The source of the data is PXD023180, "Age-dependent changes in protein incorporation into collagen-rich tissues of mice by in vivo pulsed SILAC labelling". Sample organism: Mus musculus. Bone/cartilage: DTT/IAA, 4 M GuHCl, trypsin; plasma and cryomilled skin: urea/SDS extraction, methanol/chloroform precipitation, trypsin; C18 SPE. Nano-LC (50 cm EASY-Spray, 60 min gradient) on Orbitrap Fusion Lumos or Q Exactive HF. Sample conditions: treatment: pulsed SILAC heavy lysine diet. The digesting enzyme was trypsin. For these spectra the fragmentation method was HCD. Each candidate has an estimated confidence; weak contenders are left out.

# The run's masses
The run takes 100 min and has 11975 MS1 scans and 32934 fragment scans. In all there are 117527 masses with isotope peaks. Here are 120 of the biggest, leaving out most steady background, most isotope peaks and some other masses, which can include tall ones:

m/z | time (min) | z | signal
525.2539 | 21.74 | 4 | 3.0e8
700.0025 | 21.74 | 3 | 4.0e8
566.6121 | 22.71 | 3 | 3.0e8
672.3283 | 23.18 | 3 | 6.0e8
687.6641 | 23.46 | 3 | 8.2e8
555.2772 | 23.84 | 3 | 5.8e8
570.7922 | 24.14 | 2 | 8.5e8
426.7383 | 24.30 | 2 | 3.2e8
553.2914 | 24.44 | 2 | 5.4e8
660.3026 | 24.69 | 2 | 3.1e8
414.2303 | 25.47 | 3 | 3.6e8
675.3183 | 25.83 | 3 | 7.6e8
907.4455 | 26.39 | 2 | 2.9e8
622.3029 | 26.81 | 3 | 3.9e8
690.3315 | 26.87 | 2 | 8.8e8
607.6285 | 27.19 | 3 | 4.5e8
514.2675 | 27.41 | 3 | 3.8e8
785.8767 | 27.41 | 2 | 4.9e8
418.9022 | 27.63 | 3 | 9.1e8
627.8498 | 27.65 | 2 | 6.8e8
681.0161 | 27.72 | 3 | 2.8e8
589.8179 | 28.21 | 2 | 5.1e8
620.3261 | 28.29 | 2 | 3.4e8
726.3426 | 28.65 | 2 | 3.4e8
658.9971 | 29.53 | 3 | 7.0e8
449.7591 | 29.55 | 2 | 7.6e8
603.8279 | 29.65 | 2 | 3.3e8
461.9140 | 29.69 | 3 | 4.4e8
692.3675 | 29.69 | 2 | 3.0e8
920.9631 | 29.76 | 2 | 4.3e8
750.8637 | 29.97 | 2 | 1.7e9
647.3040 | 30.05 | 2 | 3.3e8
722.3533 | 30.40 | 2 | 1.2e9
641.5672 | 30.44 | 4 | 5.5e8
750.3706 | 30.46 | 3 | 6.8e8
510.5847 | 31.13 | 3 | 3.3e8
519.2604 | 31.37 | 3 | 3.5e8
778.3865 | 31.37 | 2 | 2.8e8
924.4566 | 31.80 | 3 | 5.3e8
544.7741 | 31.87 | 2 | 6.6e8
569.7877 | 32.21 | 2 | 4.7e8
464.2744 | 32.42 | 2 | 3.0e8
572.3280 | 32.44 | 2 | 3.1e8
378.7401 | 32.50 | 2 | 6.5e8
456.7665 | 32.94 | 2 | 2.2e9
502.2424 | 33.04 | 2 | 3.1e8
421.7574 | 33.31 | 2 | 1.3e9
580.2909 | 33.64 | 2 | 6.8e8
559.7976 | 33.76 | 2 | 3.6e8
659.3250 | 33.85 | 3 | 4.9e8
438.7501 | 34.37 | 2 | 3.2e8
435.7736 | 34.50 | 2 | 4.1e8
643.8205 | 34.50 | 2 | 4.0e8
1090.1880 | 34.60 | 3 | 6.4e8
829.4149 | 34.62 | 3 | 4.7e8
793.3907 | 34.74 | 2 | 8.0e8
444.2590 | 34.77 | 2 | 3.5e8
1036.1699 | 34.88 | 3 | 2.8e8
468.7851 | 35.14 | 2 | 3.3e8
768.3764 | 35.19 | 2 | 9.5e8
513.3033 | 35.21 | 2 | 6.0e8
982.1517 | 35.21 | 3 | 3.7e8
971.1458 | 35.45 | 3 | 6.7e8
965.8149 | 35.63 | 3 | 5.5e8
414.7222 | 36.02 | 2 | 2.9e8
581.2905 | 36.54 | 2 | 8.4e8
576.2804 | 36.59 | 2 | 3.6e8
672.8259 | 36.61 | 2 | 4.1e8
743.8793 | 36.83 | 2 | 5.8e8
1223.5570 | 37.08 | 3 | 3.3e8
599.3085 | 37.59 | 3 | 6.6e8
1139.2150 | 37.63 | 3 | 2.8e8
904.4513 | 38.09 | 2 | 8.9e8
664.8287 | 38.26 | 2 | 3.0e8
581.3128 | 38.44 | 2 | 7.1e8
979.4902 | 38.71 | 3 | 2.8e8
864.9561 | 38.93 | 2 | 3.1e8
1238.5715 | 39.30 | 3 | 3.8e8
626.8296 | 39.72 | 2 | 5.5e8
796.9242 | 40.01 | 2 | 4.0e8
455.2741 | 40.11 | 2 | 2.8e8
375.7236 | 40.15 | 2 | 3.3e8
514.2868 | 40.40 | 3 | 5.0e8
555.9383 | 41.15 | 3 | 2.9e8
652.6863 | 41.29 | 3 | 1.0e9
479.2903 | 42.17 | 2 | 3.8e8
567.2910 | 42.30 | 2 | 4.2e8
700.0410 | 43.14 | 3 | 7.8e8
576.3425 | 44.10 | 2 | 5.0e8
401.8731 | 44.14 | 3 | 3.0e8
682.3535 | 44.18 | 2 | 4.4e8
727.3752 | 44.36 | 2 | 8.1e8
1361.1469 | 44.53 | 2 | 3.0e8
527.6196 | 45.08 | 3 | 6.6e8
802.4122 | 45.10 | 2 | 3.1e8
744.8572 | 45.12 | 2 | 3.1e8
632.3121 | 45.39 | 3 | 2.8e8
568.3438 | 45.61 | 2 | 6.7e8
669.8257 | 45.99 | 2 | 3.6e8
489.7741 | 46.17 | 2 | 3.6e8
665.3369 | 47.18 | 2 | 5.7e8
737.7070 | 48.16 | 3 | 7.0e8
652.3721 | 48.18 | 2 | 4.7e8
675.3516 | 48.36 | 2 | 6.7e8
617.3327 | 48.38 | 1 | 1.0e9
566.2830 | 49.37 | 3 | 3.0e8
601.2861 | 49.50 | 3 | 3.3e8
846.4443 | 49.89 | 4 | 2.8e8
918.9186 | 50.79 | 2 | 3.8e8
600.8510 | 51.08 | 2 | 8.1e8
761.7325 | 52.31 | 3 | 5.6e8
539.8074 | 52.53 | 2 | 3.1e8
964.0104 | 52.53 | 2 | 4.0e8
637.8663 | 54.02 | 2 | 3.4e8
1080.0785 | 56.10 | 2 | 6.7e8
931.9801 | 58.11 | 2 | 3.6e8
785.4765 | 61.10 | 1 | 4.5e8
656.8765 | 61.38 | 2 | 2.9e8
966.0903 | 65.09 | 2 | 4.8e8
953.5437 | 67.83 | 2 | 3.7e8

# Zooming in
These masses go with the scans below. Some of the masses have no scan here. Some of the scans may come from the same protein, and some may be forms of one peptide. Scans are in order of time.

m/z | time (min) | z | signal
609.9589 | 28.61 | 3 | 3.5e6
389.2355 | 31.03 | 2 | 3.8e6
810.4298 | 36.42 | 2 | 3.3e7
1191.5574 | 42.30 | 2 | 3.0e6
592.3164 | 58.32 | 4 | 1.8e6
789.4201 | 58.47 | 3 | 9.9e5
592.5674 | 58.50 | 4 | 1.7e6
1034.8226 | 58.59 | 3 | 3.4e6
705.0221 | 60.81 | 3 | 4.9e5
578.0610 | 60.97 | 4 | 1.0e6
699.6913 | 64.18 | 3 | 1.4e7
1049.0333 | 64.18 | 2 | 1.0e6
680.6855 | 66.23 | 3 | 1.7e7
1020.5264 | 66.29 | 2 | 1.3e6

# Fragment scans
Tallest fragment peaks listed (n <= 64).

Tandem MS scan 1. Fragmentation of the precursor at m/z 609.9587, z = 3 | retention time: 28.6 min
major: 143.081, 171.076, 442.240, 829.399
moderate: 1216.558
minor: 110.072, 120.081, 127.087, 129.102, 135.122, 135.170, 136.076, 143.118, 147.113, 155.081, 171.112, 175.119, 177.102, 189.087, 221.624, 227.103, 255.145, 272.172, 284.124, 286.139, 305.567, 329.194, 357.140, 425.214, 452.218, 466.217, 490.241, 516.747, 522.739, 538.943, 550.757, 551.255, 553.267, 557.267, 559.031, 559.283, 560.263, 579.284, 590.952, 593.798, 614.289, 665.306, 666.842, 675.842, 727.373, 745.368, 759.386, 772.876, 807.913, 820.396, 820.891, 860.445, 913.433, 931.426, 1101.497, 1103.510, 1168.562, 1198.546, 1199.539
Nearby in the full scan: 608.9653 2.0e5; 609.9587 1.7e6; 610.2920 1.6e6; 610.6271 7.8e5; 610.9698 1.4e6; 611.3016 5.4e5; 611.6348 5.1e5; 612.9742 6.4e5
Matched peaks:
y1 +R: 175.119
y2 +P: 272.172
y3 +G: 329.194
y4 +P(ox): 442.240
y4^2: 221.624
y5 +D: 557.267
y6 +G: 614.289
y7 +L: 727.373
y9 +GE: 913.433
y12 +GPT: 1168.562
y15^2 +GYR: 772.876
y16^2 +P(ox): 829.399
y16^3: 553.267
y17^3 +P(ox): 590.952
b2 +GP(ox): 171.076
b3 +P(ox): 284.124
b11: 1101.497
b11^2: 551.255
y2-17: 255.145
y4-17: 425.214
y16-18^2: 820.396
y16-17^2: 820.891
a2: 143.081
int GP-28: 127.087
int LG-28: 143.118
int GP: 155.081
int LG: 171.112
int P(ox)P(ox): 227.103
int LGD: 286.139
int P(ox)GYR: 490.241
imm. Y: 136.076
Proposed sequence: GP(ox)P(ox)GYRGPTGELGDP(ox)GPR
Conf.: more likely than not, 75%
Other possibilities: other (less likely, 25%)
Protein: Collagen, type IX, alpha 3 (Col9a3, A2ACT7), if the peptide is right

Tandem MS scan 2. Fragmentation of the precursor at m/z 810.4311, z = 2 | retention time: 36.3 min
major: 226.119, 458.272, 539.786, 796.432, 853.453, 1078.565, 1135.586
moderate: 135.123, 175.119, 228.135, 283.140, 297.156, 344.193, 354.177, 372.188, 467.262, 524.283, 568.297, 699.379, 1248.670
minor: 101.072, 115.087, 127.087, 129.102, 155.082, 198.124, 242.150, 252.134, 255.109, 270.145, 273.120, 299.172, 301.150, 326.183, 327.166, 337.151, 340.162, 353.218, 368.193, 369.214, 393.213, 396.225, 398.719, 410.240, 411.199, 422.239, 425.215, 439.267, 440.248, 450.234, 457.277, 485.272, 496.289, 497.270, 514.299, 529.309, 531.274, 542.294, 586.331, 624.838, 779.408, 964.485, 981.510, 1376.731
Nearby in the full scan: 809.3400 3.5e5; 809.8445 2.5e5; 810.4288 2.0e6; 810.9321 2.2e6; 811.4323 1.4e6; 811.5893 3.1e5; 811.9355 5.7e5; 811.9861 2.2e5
Matched peaks:
y1 +R: 175.119
y4 +P(ox)GI: 458.272
y5 +A: 529.309
y6 +G: 586.331
y7 +P(ox): 699.379
y8 +P: 796.432
y9 +G: 853.453
y10 +Q: 981.510
y11 +P: 1078.565
y11^2: 539.786
y12 +G: 1135.586
y12^2: 568.297
y13 +L: 1248.670
y13^2: 624.838
y15 +GA: 1376.731
b4: 301.150
b5 +A: 372.188
b6 +L: 485.272
b7 +G: 542.294
y8-17: 779.408
y10-17: 964.485
y11-17^2: 531.274
b3-18: 226.119
b4-18: 283.140
b5-18: 354.177
b6-18: 467.262
b7-18: 524.283
a5: 344.193
a6: 457.277
a7: 514.299
int GP-28: 127.087
int GP: 155.082
int VGA: 228.135
int GAL: 242.150
int GALG: 299.172
int GPQG: 340.162
int LGPQ: 396.225
imm. Q: 101.072
Proposed sequence: GSVGALGPQGPP(ox)GAP(ox)GIR
Conf.: more likely than not, 75%
Other possibilities: other (less likely, 25%)
Protein: Collagen, type IX, alpha 3 (Col9a3, A2ACT7), if the peptide is right

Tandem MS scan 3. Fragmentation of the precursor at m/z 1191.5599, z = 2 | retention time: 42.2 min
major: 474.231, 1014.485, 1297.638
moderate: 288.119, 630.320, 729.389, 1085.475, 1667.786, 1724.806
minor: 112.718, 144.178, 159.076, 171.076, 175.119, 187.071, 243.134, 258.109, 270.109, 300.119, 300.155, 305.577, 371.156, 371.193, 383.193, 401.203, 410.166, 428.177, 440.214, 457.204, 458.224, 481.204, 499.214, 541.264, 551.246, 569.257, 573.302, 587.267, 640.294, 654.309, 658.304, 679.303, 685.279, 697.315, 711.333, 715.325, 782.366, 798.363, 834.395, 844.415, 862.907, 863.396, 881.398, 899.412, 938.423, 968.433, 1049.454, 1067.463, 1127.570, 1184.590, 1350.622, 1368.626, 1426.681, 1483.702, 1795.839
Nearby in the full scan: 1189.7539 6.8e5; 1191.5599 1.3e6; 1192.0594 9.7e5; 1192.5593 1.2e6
Matched peaks:
y1 +R: 175.119
y4 +P(ox)GE: 474.231
y5 +V: 573.302
y6 +G: 630.320
y7 +V: 729.389
y8 +D: 844.415
y10 +P(ox)G: 1014.485
y11 +I: 1127.570
y12 +G: 1184.590
y13 +P(ox): 1297.638
y14 +E: 1426.681
y15 +G: 1483.702
y17 +PS: 1667.786
y17^2: 834.395
y18 +G: 1724.806
y18^2: 862.907
y19 +A: 1795.839
b2 +TG: 159.076
b3 +E: 288.119
b4 +L: 401.203
b5 +G: 458.224
b6 +E: 587.267
b7 +A: 658.304
b8 +G: 715.325
b10 +PS: 899.412
b12 +GE: 1085.475
b15 +P(ox)GI: 1368.626
y4-17: 457.204
b3-18: 270.109
b4-18: 383.193
b5-18: 440.214
b6-18: 569.257
b7-18: 640.294
b8-18: 697.315
b10-18: 881.398
b11-18: 938.423
b12-18: 1067.463
b15-18: 1350.622
int P(ox)G: 171.076
int GE: 187.071
int EL: 243.134
int GEA: 258.109
int GEP(ox): 300.119
int GEL: 300.155
int PSGE: 371.156
int LGEA: 371.193
int P(ox)GDVGV: 541.264
Proposed sequence: TGELGEAGPSGEP(ox)GIP(ox)GDVGVP(ox)GER
Conf.: more likely than not, 75%
Other possibilities: other (less likely, 25%)
Protein: Collagen, type IX, alpha 3 (Col9a3, A2ACT7), if the peptide is right

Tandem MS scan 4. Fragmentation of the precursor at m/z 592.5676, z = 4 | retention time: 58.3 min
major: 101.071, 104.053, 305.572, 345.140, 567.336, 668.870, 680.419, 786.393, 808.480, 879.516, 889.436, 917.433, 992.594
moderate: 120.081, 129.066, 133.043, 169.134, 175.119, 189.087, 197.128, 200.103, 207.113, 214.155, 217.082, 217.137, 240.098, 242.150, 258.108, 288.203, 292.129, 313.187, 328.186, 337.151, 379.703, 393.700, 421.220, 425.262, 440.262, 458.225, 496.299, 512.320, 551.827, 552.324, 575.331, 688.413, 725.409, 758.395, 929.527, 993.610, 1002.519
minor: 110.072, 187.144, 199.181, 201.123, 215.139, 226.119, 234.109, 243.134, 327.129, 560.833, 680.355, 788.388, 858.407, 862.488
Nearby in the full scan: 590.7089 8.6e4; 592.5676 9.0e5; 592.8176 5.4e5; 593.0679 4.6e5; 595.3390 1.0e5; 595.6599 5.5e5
Matched peaks:
y1 +R: 175.119
y2 +L: 288.203
y3 +H: 425.262
y4 +A: 496.299
y5 +A: 567.336
y6 +L: 680.419
y7 +Q: 808.480
y8 +A: 879.516
y8^2: 440.262
y9 +I: 992.594
y10^2 +Q: 560.833
y12^2 +SE: 668.870
y13^2 +I: 725.409
b4: 512.320
b7 +C(cam)GG: 786.393
b7^2: 393.700
b8 +M: 917.433
y8-17: 862.488
y10-17^2: 552.324
a7: 758.395
a8: 889.436
int SE-28: 189.087
int AQ: 200.103
int IS: 201.123
int QI-28: 214.155
int EL-28: 215.139
int SE: 217.082
int EQ-18: 240.098
int QI: 242.150
int EL: 243.134
int EQ: 258.108
int QIA: 313.187
int SEQ-18: 327.129
int SEQ: 345.140
int ISEQ: 458.225
imm. Q: 101.071
imm. M: 104.053
imm. H: 110.072
imm. C(cam): 133.043
Proposed sequence: IRELC(cam)GGMISEQIAQLAAHLR at M+1
Conf.: almost certain, 99%
Protein: Collagen, type IX, alpha 3 (Col9a3, A2ACT7)

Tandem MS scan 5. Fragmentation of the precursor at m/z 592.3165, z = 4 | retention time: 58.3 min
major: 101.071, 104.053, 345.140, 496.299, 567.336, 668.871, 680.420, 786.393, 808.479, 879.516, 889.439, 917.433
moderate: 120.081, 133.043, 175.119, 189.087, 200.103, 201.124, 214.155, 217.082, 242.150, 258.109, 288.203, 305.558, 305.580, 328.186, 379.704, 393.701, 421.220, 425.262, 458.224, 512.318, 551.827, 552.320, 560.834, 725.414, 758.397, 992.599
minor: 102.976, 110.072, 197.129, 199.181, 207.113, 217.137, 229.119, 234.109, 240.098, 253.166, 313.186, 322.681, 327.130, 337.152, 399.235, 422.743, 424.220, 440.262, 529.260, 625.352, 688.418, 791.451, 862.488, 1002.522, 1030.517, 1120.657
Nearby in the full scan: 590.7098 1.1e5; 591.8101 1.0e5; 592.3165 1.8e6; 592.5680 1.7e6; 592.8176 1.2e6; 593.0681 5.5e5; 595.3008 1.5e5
Matched peaks:
y1 +R: 175.119
y2 +L: 288.203
y3 +H: 425.262
y4 +A: 496.299
y5 +A: 567.336
y6 +L: 680.420
y7 +Q: 808.479
y8 +A: 879.516
y8^2: 440.262
y9 +I: 992.599
y10 +Q: 1120.657
y10^2: 560.834
y11^2 +E: 625.352
y12^2 +S: 668.871
y13^2 +I: 725.414
b3 +IRE: 399.235
b4 +L: 512.318
b7 +C(cam)GG: 786.393
b7^2: 393.701
b8 +M: 917.433
b9 +I: 1030.517
y7-17: 791.451
y8-17: 862.488
y10-17^2: 552.320
b2-17: 253.166
a7: 758.397
a8: 889.439
a9: 1002.522
int SE-28: 189.087
int AQ: 200.103
int IS: 201.124
int QI-28: 214.155
int SE: 217.082
int EQ-18: 240.098
int QI: 242.150
int EQ: 258.109
int QIA: 313.186
int SEQ-18: 327.130
int SEQ: 345.140
int ISEQ: 458.224
imm. Q: 101.071
imm. M: 104.053
imm. H: 110.072
imm. C(cam): 133.043
Proposed sequence: IRELC(cam)GGMISEQIAQLAAHLR
Conf.: almost certain, 99%
Protein: Collagen, type IX, alpha 3 (Col9a3, A2ACT7)

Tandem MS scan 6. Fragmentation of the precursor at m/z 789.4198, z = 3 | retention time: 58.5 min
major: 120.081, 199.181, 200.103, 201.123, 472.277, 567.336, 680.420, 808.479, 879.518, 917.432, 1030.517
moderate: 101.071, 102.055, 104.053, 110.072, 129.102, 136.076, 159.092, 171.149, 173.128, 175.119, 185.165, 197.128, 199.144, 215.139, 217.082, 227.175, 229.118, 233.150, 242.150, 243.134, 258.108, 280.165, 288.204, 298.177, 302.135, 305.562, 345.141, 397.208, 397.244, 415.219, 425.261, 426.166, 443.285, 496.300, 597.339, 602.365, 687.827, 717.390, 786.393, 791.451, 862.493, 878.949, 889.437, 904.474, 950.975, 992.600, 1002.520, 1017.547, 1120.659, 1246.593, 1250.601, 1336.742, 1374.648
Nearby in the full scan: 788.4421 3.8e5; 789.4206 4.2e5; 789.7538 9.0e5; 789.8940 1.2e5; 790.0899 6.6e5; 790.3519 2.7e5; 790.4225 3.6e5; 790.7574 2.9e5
Same neutral mass as scan 5, at another charge and at about the same time. Recurring here: scan 5's y3, y4, y5, y6, y7, y8, y9 and y10.
Matched peaks:
y1 +R: 175.119
y2 +L: 288.204
y3 +H: 425.261
y4 +A: 496.300
y5 +A: 567.336
y6 +L: 680.420
y7 +Q: 808.479
y8 +A: 879.518
y9 +I: 992.600
y10 +Q: 1120.659
y12 +SE: 1336.742
b7: 786.393
b8 +M: 917.432
b9 +I: 1030.517
b11 +SE: 1246.593
b12 +Q: 1374.648
b12^2: 687.827
y7-17: 791.451
y8-17: 862.493
a8: 889.437
a9: 1002.520
int IS-28: 173.128
int AQ: 200.103
int IS: 201.123
int EL-28: 215.139
int SE: 217.082
int QI: 242.150
int EL: 243.134
int EQ: 258.108
int SEQ: 345.141
imm. Q: 101.071
imm. E: 102.055
imm. M: 104.053
imm. H: 110.072
Proposed sequence: IRELC(cam)GGMISEQIAQLAAHLR
Conf.: almost certain, 99%
Protein: Collagen, type IX, alpha 3 (Col9a3, A2ACT7)

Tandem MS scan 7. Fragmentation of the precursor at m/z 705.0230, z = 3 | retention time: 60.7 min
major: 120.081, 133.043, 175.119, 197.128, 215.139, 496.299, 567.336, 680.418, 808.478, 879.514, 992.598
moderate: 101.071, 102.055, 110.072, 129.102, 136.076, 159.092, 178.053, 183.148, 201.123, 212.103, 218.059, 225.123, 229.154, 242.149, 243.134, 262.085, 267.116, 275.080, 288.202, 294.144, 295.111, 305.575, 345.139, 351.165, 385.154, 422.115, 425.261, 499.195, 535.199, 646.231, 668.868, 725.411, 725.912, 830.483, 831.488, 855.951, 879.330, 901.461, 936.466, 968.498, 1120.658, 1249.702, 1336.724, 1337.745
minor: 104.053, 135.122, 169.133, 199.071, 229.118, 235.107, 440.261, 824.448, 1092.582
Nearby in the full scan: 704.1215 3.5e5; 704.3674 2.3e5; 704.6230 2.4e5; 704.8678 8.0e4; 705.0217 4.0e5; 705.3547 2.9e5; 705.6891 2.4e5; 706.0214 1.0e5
Against scan 5, this peptide measures about 253.19 Da lighter. Recurring here: that scan's y6, y7, y8, y8^2, y9, y10, y12^2 and y13^2.
Matched peaks:
y1 +R: 175.119
y2 +L: 288.202
y3 +H: 425.261
y4 +A: 496.299
y5 +A: 567.336
y6 +L: 680.418
y7 +Q: 808.478
y8 +A: 879.514
y8^2: 440.261
y9 +I: 992.598
y10 +Q: 1120.658
y11 +E: 1249.702
y12 +S: 1336.724
y12^2: 668.868
y13^2 +I: 725.411
y16^2 +GGM(ox): 855.951
b2 +EL: 243.134
b2-18: 225.123
b3-18: 385.154
b5-18: 499.195
b6-18: 646.231
a1: 102.055
a2: 215.139
int IS: 201.123
int C(cam)G: 218.059
int QI: 242.149
int GGM(ox): 262.085
int C(cam)GG: 275.080
int SEQ: 345.139
int C(cam)GGM(ox): 422.115
imm. Q: 101.071
imm. M: 104.053
imm. H: 110.072
imm. C(cam): 133.043
y13^2 iso1: 725.912
Proposed sequence: ELC(cam)GGM(ox)ISEQIAQLAAHLR
Conf.: almost certain, 99%
Protein: Collagen, type IX, alpha 3 (Col9a3, A2ACT7)

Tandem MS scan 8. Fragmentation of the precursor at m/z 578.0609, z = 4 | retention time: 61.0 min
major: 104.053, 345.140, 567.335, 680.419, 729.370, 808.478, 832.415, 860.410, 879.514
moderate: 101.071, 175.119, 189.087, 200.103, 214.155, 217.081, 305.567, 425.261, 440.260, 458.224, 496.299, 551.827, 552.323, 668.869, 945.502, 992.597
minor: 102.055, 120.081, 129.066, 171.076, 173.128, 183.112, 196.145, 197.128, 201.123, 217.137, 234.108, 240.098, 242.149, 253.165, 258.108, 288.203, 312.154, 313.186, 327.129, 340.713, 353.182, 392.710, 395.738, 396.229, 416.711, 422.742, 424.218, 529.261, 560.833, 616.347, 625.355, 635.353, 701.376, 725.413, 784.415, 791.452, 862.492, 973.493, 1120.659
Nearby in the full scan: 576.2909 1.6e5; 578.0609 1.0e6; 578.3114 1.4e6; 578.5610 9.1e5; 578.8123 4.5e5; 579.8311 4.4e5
Against scan 5, this peptide measures about 57.02 Da lighter. Recurring here: scan 5's y8, y8^2, y9, y10, y10^2, y11^2, y12^2 and y13^2. Moved by the same mass: that scan's b7 to 729.370, b8 to 860.410, b9 to 973.493.
Matched peaks:
y1 +R: 175.119
y2 +L: 288.203
y3 +H: 425.261
y4 +A: 496.299
y5 +A: 567.335
y6 +L: 680.419
y6^2: 340.713
y7 +Q: 808.478
y8 +A: 879.514
y8^2: 440.260
y9 +I: 992.597
y10 +Q: 1120.659
y10^2: 560.833
y11^2 +E: 625.355
y12^2 +S: 668.869
y13^2 +I: 725.413
b7: 729.370
b8 +M: 860.410
b9 +I: 973.493
y7-17: 791.452
y7-17^2: 396.229
y8-17: 862.492
y10-17^2: 552.323
y11-18^2: 616.347
b2-17: 253.165
a7: 701.376
a8: 832.415
a9: 945.502
int IS-28: 173.128
int IS-18: 183.112
int SE-28: 189.087
int AQ: 200.103
int IS: 201.123
int QI-28: 214.155
int SE: 217.081
int EQ-18: 240.098
int QI: 242.149
int EQ: 258.108
int QIA: 313.186
int SEQ-18: 327.129
int SEQ: 345.140
int ISEQ: 458.224
imm. Q: 101.071
imm. E: 102.055
imm. M: 104.053
Proposed sequence: IRELCGGMISEQIAQLAAHLR
Conf.: almost certain, 99%
Protein: Collagen, type IX, alpha 3 (Col9a3, A2ACT7)

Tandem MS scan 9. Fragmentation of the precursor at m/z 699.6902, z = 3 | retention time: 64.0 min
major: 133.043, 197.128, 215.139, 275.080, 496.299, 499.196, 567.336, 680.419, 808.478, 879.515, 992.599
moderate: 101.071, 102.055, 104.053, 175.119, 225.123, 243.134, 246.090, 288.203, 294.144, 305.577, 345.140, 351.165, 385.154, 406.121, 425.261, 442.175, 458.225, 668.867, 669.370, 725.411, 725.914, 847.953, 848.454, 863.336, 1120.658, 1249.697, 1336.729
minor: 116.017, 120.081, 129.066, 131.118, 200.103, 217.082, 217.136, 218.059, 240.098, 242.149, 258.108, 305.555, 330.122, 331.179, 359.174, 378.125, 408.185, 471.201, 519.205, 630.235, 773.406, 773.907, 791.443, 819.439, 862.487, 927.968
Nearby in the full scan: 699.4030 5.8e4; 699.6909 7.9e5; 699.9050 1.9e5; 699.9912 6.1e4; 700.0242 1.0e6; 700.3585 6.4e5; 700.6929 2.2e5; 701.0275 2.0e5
Compared with scan 7, this peptide measures about 16.00 Da lighter. The peaks in common include scan 7's y7, y8, y9, y10, y11, y12, y12^2 and y13^2. Moved by the same mass, divided by the ion's charge: that scan's y16^2 to 847.953.
Matched peaks:
y1 +R: 175.119
y2 +L: 288.203
y3 +H: 425.261
y4 +A: 496.299
y5 +A: 567.336
y6 +L: 680.419
y7 +Q: 808.478
y8 +A: 879.515
y9 +I: 992.599
y10 +Q: 1120.658
y11 +E: 1249.697
y12 +S: 1336.729
y12^2: 668.867
y13^2 +I: 725.411
y15^2 +GM: 819.439
y16^2 +G: 847.953
y17^2 +C(cam): 927.968
b2 +EL: 243.134
y8-17: 862.487
b2-18: 225.123
b3-18: 385.154
b4-18: 442.175
b5-18: 499.196
b6-18: 630.235
a1: 102.055
a2: 215.139
int AQ: 200.103
int SE: 217.082
int C(cam)G: 218.059
int EQ-18: 240.098
int QI: 242.149
int GGM: 246.090
int EQ: 258.108
int C(cam)GG: 275.080
int SEQ: 345.140
int GGMI: 359.174
int C(cam)GGM: 406.121
int ISEQ: 458.225
imm. Q: 101.071
imm. M: 104.053
imm. C(cam): 133.043
y12^2 iso1: 669.370
y13^2 iso1: 725.914
y16^2 iso1: 848.454
Proposed sequence: ELC(cam)GGMISEQIAQLAAHLR
Conf.: almost certain, 99%
Protein: Collagen, type IX, alpha 3 (Col9a3, A2ACT7)

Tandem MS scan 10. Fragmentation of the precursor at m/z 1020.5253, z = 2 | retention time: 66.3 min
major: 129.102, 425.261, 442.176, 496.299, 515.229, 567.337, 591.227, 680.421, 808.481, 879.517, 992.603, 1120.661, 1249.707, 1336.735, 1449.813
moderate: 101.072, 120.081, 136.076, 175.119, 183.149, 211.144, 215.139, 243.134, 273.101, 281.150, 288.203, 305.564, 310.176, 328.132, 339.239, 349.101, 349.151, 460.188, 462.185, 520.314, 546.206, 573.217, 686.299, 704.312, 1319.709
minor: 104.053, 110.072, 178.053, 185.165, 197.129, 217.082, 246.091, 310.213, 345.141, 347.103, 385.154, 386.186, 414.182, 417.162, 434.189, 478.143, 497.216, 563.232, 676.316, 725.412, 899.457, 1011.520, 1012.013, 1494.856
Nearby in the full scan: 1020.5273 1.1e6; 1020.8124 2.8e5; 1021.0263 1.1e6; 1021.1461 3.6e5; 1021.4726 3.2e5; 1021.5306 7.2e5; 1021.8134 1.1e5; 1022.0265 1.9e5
Compared with scan 9, this peptide measures about 57.01 Da lighter. The peaks in common include scan 9's y6, y7, y8, y9, y10, y11, y12 and y13^2. Moved by the same mass, divided by the ion's charge: scan 9's y17^2 to 899.457.
Matched peaks:
y1 +R: 175.119
y2 +L: 288.203
y3 +H: 425.261
y4 +A: 496.299
y5 +A: 567.337
y6 +L: 680.421
y7 +Q: 808.481
y8 +A: 879.517
y9 +I: 992.603
y10 +Q: 1120.661
y11 +E: 1249.707
y12 +S: 1336.735
y13 +I: 1449.813
y13^2: 725.412
y17^2: 899.457
b2 +EL: 243.134
b5 +CGG: 460.188
b6 +M: 591.227
b7 +I: 704.312
y12-17: 1319.709
b3-18: 328.132
b4-18: 385.154
b5-18: 442.176
b6-18: 573.217
b7-18: 686.299
a2: 215.139
a6: 563.232
a7: 676.316
precursor-18^2: 1011.520
precursor-17^2: 1012.013
int SE: 217.082
int GGM: 246.091
int SEQ: 345.141
int CGGM: 349.101
imm. Q: 101.072
imm. M: 104.053
imm. H: 110.072
Proposed sequence: ELCGGMISEQIAQLAAHLR
Conf.: almost certain, 99%
Protein: Collagen, type IX, alpha 3 (Col9a3, A2ACT7)

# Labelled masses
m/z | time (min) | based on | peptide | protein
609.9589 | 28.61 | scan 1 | GP(ox)P(ox)GYRGPTGELGDP(ox)GPR (uncertain) | Col9a3, if the peptide is right
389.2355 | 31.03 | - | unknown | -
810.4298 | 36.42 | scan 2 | GSVGALGPQGPP(ox)GAP(ox)GIR (uncertain) | Col9a3, if the peptide is right
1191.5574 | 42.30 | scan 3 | TGELGEAGPSGEP(ox)GIP(ox)GDVGVP(ox)GER (uncertain) | Col9a3, if the peptide is right
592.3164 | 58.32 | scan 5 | IRELC(cam)GGMISEQIAQLAAHLR | Col9a3
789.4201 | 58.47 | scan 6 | IRELC(cam)GGMISEQIAQLAAHLR | Col9a3
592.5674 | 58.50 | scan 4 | IRELC(cam)GGMISEQIAQLAAHLR at M+1 | Col9a3
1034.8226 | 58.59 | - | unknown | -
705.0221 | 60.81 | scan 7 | ELC(cam)GGM(ox)ISEQIAQLAAHLR | Col9a3
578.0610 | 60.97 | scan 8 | IRELCGGMISEQIAQLAAHLR | Col9a3
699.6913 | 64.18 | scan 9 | ELC(cam)GGMISEQIAQLAAHLR | Col9a3
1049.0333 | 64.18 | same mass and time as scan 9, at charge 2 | ELC(cam)GGMISEQIAQLAAHLR | Col9a3
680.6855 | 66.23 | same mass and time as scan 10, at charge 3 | ELCGGMISEQIAQLAAHLR | Col9a3
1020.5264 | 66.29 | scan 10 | ELCGGMISEQIAQLAAHLR | Col9a3

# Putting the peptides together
- Scans 4, 5, 6, 7, 8, 9 and 10: 2 peptides of Collagen, type IX, alpha 3 (Col9a3, A2ACT7). These scans cover residues 521-541 of its 680 residues. Scans 1, 2 and 3 may belong here too.